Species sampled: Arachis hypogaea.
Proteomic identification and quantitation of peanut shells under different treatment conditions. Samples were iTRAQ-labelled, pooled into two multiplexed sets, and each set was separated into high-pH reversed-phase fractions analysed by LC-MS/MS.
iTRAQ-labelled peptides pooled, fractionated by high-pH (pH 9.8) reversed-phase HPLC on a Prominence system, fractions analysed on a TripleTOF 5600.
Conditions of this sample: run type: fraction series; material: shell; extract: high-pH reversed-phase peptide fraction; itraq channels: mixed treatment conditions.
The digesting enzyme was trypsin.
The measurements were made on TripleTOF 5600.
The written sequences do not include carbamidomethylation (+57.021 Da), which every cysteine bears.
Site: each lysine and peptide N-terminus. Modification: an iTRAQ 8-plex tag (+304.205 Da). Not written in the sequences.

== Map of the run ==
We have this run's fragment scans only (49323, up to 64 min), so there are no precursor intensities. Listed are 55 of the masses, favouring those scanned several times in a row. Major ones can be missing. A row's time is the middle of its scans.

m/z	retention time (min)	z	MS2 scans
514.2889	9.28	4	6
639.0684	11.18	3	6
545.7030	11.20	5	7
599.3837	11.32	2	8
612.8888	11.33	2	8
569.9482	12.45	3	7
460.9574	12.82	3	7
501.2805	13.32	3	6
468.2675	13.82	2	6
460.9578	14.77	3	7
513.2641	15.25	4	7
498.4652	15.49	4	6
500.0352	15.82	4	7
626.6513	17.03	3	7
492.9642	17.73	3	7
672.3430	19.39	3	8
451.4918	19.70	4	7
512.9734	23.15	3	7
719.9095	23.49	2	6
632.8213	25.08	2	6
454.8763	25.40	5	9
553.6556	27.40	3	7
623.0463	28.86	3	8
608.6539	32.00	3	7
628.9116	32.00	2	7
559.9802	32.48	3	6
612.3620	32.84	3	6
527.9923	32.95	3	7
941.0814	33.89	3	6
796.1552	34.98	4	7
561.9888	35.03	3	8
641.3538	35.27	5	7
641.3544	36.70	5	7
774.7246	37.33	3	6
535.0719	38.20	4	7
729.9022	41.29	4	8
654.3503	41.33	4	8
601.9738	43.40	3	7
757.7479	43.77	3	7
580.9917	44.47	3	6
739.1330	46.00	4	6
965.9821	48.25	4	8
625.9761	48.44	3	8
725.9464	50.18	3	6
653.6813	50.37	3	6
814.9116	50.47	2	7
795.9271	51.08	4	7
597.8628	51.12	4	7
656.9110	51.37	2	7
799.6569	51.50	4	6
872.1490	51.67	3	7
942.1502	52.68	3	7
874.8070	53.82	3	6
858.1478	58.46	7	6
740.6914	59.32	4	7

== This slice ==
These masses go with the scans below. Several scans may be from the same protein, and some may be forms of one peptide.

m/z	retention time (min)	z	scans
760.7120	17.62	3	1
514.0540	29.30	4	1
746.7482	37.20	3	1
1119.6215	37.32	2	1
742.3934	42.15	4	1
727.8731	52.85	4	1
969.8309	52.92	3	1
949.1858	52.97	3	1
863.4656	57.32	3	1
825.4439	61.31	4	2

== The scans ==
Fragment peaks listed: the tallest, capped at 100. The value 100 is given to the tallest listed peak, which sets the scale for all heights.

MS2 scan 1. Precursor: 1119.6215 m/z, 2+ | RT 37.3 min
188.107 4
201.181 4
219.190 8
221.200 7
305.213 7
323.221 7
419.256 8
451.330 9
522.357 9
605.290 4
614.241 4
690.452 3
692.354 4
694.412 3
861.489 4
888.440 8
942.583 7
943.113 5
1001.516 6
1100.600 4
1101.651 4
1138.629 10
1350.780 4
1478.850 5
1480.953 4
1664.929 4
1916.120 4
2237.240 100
Sequence: NAGPEDLVATEAMLAK
Conf.: fairly high
Close rivals: -
Labelled peaks:
305.213 → cleaved tag
419.256 → b(1)
522.357 → y(2)
888.440 → b(6)
1001.516 → b(7)
1100.600 → b(8)
1138.629 → y(8)
1350.780 → y(10)

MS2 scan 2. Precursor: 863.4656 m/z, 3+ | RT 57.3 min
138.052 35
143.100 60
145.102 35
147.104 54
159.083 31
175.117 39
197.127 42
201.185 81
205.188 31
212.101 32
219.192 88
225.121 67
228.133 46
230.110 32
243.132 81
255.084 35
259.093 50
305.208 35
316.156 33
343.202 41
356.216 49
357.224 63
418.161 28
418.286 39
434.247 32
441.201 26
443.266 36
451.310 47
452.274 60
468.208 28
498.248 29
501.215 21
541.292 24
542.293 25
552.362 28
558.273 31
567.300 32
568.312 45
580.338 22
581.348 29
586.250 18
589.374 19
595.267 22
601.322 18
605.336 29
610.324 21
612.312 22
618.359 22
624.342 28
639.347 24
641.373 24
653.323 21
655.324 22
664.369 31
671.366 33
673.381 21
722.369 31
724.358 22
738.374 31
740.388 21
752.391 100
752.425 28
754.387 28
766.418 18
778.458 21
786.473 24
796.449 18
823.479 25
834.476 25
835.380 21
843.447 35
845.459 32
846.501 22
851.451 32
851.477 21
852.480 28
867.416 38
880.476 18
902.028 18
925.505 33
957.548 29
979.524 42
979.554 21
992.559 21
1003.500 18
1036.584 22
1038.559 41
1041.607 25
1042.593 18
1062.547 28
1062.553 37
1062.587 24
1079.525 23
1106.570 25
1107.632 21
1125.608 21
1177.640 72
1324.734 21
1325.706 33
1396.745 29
Sequence: FN(deam)GQVQTLAFANFSEELLVR
Conf.: high
Close rivals: -
Labelled peaks:
175.117 → y(1)
305.208 → cleaved tag
452.274 → b(1)
567.300 → b(2)
624.342 → b(3)
752.391 → b(4)
845.459 → y(7)
851.451 → b(5)
979.524 → b(6)
992.559 → y(8)
1062.553 → b(7)-H2O
1106.570 → y(9)
1177.640 → y(10)

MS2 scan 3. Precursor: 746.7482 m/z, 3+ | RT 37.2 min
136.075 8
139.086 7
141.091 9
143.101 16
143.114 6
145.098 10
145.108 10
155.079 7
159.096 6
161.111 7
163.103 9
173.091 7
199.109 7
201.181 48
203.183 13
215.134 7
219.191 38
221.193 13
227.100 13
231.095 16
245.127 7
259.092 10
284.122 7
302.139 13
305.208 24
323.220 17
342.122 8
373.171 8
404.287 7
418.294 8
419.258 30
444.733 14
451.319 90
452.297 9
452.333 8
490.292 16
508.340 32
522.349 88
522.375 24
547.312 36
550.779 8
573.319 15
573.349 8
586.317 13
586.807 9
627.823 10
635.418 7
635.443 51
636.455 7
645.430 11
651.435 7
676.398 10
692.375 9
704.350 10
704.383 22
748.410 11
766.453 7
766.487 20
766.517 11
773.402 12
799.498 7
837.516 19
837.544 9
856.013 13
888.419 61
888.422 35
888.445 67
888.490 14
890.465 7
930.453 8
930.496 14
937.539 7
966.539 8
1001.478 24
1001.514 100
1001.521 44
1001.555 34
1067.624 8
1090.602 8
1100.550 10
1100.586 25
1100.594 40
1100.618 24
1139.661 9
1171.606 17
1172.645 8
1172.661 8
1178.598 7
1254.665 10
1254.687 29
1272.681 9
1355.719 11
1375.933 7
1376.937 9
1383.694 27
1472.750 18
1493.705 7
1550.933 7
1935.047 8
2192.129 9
The same neutral mass as scan 1, in a different charge state and at about the same time. Recurring here: scan 1's b(1), b(6), b(7), b(8) and y(2).
Sequence: NAGPEDLVATEAMLAK
Conf.: high
Close rivals: -
Labelled peaks:
284.122 → int GPE
373.171 → int ATEA
419.258 → b(1)
451.319 → y(1)
490.292 → b(2)
522.349 → y(2)
547.312 → b(3)
635.443 → y(3)
766.487 → y(4)
773.402 → b(5)
837.516 → y(5)
888.445 → b(6)
1001.521 → b(7)
1067.624 → y(7)
1100.586 → b(8)
1171.606 → b(9)
1254.665 → b(10)-H2O
1272.681 → b(10)
1383.694 → b(11)-H2O
1472.750 → b(12)

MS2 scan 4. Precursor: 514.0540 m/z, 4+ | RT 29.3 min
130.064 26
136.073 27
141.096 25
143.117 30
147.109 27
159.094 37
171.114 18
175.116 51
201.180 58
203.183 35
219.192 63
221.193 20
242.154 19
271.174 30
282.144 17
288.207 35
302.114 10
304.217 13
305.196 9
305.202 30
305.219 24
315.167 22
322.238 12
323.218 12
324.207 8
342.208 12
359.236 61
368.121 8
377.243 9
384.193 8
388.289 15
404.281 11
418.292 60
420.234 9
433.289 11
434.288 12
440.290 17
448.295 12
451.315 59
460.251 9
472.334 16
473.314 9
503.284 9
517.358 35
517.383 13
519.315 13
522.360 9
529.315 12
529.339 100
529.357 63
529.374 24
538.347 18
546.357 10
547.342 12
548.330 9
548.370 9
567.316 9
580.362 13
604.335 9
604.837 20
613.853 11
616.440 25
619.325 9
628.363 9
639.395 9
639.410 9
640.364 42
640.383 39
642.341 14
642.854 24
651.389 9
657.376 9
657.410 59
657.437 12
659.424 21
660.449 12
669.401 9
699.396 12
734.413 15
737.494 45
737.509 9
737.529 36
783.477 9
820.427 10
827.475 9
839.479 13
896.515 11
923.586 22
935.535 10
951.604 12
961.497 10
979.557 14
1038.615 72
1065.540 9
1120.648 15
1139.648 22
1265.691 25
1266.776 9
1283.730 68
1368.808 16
Sequence: KWDTSGLQGLALR
Conf.: high
Close rivals: -
Labelled peaks:
159.094 → W immonium
175.116 → y(1)
271.174 → y(2)-NH3
288.207 → y(2)
342.208 → y(3)-NH3
359.236 → y(3)
529.339 → y(5)
604.837 → b(5)-H2O 2+
613.853 → b(5) 2+
640.383 → y(6)-NH3
657.410 → y(6)
737.509 → b(1)
839.479 → b(10)-NH3 2+
896.515 → y(9)-H2O
923.586 → b(2)
1038.615 → b(3)
1139.648 → b(4)
1265.691 → b(6)-H2O
1283.730 → b(6)

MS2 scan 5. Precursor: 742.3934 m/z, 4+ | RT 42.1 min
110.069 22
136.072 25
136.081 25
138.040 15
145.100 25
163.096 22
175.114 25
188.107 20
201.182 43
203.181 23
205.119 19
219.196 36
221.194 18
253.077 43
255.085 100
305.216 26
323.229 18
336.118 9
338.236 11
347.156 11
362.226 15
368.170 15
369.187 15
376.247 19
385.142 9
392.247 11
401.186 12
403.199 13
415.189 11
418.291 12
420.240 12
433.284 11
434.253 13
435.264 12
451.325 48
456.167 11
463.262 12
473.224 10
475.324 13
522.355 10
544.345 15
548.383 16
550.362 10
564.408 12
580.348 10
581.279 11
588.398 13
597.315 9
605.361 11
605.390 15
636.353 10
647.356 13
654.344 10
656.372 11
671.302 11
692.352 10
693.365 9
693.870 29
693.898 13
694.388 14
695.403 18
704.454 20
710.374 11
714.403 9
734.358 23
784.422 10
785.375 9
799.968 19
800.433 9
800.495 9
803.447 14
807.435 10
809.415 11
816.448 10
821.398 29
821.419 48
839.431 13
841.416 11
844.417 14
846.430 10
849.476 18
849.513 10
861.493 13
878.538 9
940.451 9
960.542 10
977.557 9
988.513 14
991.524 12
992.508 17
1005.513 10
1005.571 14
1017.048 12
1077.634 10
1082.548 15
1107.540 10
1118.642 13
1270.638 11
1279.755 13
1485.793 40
Sequence: SQGDKFDVIVYDGISSEETLR
Conf.: fairly high
Close rivals: -
Labelled peaks:
136.072 → Y immonium
175.114 → y(1)
392.247 → b(1)
636.353 → b(6) 2+
692.352 → b(4)
693.870 → b(7) 2+
734.358 → y(6)
799.968 → b(9) 2+
821.398 → y(7)
839.431 → y(15)-H2O 2+
849.476 → b(10) 2+
988.513 → b(12) 2+
991.524 → y(9)
1017.048 → b(13) 2+
1485.793 → b(8)

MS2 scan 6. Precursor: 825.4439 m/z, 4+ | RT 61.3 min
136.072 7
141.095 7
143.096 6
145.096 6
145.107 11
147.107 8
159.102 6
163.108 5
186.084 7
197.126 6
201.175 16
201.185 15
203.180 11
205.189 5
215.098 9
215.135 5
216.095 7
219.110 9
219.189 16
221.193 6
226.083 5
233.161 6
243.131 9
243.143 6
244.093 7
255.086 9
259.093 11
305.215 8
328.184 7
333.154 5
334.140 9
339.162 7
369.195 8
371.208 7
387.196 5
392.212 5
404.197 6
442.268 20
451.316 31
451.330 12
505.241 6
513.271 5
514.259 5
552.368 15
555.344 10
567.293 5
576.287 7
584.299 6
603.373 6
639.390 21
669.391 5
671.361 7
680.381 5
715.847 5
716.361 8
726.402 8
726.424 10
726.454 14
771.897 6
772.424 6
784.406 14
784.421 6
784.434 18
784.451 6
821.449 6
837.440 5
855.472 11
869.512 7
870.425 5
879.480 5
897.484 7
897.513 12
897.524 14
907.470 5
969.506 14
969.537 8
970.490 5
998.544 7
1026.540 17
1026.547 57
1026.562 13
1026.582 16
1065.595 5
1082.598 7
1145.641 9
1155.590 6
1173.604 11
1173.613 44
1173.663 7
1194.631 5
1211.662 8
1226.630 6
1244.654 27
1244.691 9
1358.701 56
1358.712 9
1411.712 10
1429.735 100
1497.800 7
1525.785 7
Sequence: HINDLEFANALVDAFLEINESSTK
Conf.: high
Close rivals: -
Labelled peaks:
216.095 → int NE-CO
219.110 → int FA
226.083 → int NE-H2O
243.131 → int LE
244.093 → int NE
328.184 → int LVD
333.154 → int FAN
334.140 → int DAF
442.268 → b(1)
451.316 → y(1)
552.368 → y(2)
639.390 → y(3)
669.391 → b(3)
726.424 → y(4)
784.421 → b(4)
821.449 → b(12) 2+
855.472 → y(5)
869.512 → a(5)
897.513 → b(5)
969.506 → y(6)
1026.547 → b(6)
1082.598 → y(7)
1155.590 → b(7)-H2O
1173.613 → b(7)
1194.631 → y(8)-NH3
1211.662 → y(8)
1226.630 → b(8)-H2O
1244.654 → b(8)
1358.701 → b(9)
1411.712 → b(10)-H2O
1429.735 → b(10)
1525.785 → b(11)-NH3

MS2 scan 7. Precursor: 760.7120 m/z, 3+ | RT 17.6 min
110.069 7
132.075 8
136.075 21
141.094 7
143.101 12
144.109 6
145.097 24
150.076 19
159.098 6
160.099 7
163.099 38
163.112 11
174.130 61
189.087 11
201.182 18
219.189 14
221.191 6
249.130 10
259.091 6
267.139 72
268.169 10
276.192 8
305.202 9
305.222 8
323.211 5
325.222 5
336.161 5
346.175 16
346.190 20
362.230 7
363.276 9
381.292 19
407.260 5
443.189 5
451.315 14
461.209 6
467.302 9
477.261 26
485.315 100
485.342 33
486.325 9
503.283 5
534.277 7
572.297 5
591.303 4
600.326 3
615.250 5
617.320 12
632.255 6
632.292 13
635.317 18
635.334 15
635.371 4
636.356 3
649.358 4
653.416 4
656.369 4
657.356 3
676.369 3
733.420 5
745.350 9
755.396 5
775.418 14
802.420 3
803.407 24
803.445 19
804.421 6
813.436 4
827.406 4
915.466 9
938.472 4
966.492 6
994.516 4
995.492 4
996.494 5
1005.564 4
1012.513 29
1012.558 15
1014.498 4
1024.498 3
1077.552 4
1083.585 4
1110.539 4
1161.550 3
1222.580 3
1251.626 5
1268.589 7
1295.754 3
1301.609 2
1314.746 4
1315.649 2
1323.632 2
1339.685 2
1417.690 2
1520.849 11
Sequence: GN(deam)GTPAYGSSAPGLLGNN(deam)GNR
Conf.: high
Close rivals: -
Labelled peaks:
136.075 → Y immonium
346.190 → y(3)
362.230 → b(1)
461.209 → y(4)
477.261 → b(2)
534.277 → b(3)
615.250 → y(6)-NH3
617.320 → b(4)-H2O
635.334 → b(4)
745.350 → y(7)
775.418 → a(6)
803.407 → b(6)
915.466 → y(9)
966.492 → b(7)
995.492 → y(10)-NH3
1012.513 → y(10)
1110.539 → b(9)
1268.589 → b(11)

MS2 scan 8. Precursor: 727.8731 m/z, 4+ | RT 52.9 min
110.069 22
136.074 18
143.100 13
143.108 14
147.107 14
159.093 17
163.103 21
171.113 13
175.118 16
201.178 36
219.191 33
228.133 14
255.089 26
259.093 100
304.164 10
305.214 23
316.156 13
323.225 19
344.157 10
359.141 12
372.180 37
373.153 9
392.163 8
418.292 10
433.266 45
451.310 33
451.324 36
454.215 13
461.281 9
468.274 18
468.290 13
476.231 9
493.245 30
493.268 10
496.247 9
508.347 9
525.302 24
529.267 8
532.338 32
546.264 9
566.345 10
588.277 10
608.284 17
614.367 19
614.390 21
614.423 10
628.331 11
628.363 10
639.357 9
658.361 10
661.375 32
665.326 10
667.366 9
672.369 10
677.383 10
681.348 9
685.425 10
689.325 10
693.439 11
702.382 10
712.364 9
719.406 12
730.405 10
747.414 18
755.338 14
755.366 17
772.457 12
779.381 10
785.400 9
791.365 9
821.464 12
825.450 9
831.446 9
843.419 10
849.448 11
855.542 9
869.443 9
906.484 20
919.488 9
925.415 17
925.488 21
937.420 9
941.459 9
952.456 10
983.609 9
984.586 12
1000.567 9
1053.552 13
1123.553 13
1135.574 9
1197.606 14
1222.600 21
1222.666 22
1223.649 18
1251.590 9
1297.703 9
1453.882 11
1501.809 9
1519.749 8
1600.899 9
Sequence: QVESTGFSGVQNFPTVGLFDGNFR with an M+1 precursor
Conf.: fairly high
Close rivals: -
Labelled peaks:
175.118 → y(1)
433.266 → b(1)
454.215 → y(8)-H2O 2+
476.231 → y(4)-NH3
493.245 → y(4)
532.338 → b(2)
608.284 → y(5)
661.375 → b(3)
730.405 → b(4)-H2O
755.338 → y(6)
821.464 → a(5)
831.446 → b(5)-H2O
849.448 → b(5)
906.484 → b(6)
1053.552 → b(7)
1123.553 → b(8)-NH3
1197.606 → b(9)
1222.600 → y(11)

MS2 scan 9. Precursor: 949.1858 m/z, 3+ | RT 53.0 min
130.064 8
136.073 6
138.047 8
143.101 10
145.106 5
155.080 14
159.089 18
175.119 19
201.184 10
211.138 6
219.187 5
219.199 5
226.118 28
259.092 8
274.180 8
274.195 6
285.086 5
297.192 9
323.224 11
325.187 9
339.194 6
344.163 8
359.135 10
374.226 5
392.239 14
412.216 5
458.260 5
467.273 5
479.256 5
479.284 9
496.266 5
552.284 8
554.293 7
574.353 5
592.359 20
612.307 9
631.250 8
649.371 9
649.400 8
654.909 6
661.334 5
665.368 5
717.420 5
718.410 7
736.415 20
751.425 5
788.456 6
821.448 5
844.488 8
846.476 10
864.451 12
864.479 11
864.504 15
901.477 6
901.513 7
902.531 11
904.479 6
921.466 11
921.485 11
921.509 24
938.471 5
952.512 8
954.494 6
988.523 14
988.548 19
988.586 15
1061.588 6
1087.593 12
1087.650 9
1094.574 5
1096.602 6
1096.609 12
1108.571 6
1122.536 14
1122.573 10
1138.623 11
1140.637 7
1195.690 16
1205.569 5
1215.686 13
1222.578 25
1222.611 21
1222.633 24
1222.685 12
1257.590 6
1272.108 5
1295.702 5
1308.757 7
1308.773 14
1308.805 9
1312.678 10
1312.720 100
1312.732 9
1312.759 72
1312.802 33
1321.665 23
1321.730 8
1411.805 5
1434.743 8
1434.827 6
Sequence: SSLGSQGWDVLVPGAVSGTLVQVER
Conf.: high
Close rivals: -
Labelled peaks:
159.089 → W immonium
175.119 → y(1)
226.118 → int PGA
325.187 → int VPGA
359.135 → int GWD
392.239 → b(1)
412.216 → int PGAVS
479.284 → b(2)
574.353 → b(3)-H2O
592.359 → b(3)
649.371 → b(4)
718.410 → b(5)-H2O
736.415 → b(5)
844.488 → y(7)
846.476 → b(6)-H2O
864.479 → b(6)
901.513 → y(8)
904.479 → b(7)-NH3
921.485 → b(7)
988.548 → y(9)
1087.593 → y(10)
1140.637 → y(11)-H2O
1205.569 → b(9)-NH3
1215.686 → y(12)
1222.611 → b(9)
1295.702 → y(13)-NH3
1312.720 → y(13)
1321.665 → b(10)
1411.805 → y(14)
1434.743 → b(11)

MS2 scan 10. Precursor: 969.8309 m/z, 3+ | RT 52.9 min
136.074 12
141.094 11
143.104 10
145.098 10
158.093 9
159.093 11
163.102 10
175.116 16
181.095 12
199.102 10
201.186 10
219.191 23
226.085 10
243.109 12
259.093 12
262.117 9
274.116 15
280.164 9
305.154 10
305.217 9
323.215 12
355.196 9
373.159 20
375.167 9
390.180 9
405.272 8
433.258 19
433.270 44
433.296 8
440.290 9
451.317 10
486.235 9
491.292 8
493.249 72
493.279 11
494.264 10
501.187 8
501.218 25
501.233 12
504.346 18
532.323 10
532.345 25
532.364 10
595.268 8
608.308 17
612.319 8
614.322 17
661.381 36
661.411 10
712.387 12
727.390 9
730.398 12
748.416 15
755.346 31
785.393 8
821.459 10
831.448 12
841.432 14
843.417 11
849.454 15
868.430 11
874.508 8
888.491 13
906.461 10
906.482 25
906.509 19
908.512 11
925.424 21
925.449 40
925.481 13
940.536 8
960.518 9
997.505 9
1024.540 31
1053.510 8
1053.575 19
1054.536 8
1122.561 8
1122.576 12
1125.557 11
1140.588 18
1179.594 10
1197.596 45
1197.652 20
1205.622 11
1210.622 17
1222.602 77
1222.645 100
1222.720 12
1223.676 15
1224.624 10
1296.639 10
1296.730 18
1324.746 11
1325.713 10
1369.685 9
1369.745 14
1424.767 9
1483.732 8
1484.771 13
Sequence: QVESTGFSGVQNFPTVGLFDGNFR
Conf.: high
Close rivals: -
Labelled peaks:
158.093 → y(1)-NH3
175.116 → y(1)
355.196 → int PTVG
405.272 → a(1)
433.270 → b(1)
493.249 → y(4)
504.346 → a(2)
532.345 → b(2)
661.381 → b(3)
730.398 → b(4)-H2O
748.416 → b(4)
755.346 → y(6)
831.448 → b(5)-H2O
849.454 → b(5)
868.430 → y(7)
906.482 → b(6)
925.449 → y(8)
1024.540 → y(9)
1122.576 → b(8)-H2O
1125.557 → y(10)
1140.588 → b(8)
1179.594 → b(9)-H2O
1197.596 → b(9)
1222.602 → y(11)
1369.685 → y(12)
1483.732 → y(13)

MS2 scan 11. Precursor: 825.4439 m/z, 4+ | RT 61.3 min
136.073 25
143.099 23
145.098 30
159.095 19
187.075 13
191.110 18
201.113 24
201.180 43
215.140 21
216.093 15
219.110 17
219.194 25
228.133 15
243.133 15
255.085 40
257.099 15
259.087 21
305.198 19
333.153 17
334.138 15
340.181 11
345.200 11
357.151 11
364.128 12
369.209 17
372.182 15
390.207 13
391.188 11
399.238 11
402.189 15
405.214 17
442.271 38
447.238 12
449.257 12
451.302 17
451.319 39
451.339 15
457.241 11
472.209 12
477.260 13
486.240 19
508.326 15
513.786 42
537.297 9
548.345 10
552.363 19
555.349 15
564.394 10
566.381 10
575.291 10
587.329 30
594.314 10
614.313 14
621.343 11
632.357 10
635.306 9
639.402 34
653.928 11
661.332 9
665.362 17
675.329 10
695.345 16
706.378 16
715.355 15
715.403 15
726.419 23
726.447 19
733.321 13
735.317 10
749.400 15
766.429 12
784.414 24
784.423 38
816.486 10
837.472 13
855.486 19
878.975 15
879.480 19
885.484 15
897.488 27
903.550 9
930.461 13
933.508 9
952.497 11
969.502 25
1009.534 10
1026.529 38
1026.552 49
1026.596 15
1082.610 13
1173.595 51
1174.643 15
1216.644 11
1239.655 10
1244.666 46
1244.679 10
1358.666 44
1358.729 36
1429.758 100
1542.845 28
Same precursor as scan 6 and at about the same time. The peaks in common include that scan's b(10), y(1), y(2), y(3), y(4), y(5), y(6) and y(7).
Sequence: HINDLEFANALVDAFLEINESSTK
Conf.: high
Close rivals: -
Labelled peaks:
334.138 → int DAF
442.271 → b(1)
449.257 → b(5) 2+
451.319 → y(1)
472.209 → int NDLE
513.786 → b(6) 2+
552.363 → y(2)
555.349 → b(2)
614.313 → b(8)-NH3 2+
639.402 → y(3)
706.378 → b(10)-H2O 2+
726.419 → y(4)
766.429 → b(4)-H2O
784.423 → b(4)
837.472 → y(5)-H2O
855.486 → y(5)
878.975 → b(13) 2+
879.480 → b(13) 2+ isotope
952.497 → y(6)-NH3
969.502 → y(6)
1009.534 → b(6)-NH3
1026.552 → b(6)
1082.610 → y(7)
1244.666 → b(8)
1429.758 → b(10)
1542.845 → b(11)

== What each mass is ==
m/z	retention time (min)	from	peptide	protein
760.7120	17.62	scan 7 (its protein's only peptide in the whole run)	GN(deam)GTPAYGSSAPGLLGNN(deam)GNR	GBF-interacting protein 1 N-terminal domain-containing protein (A0A445DJ26) (rests on one peptide)
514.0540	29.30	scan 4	KWDTSGLQGLALR	CBM20 domain-containing protein (A0A444XTP1)
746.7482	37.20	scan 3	NAGPEDLVATEAMLAK	CBM20 domain-containing protein (A0A444XTP1)
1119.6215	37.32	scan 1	NAGPEDLVATEAMLAK	CBM20 domain-containing protein (A0A444XTP1)
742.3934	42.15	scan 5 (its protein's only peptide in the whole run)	SQGDKFDVIVYDGISSEETLR	Anion-transporting ATPase-like domain-containing protein (A0A445D002) (rests on one peptide)
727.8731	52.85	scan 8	QVESTGFSGVQNFPTVGLFDGNFR with an M+1 precursor	Uncharacterized protein (A0A445EXA4)
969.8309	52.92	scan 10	QVESTGFSGVQNFPTVGLFDGNFR	Uncharacterized protein (A0A445EXA4)
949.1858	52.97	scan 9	SSLGSQGWDVLVPGAVSGTLVQVER	CBM20 domain-containing protein (A0A444XTP1)
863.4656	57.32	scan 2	FN(deam)GQVQTLAFANFSEELLVR	CBM20 domain-containing protein (A0A444XTP1)
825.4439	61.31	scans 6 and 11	HINDLEFANALVDAFLEINESSTK	Uncharacterized protein (A0A445EXA4)

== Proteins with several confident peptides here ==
- Scans 1, 2, 3, 4 and 9: 4 peptides of CBM20 domain-containing protein (Ahy_B09g099418, A0A444XTP1). These scans cover residues 247-259, 402-417, 703-727 and 1132-1151 of its 1222 residues.
- Scans 6, 8, 10 and 11: 2 peptides of Uncharacterized protein (Ahy_A01g004804, A0A445EXA4). These scans cover residues 501-524 and 676-699 of its 873 residues.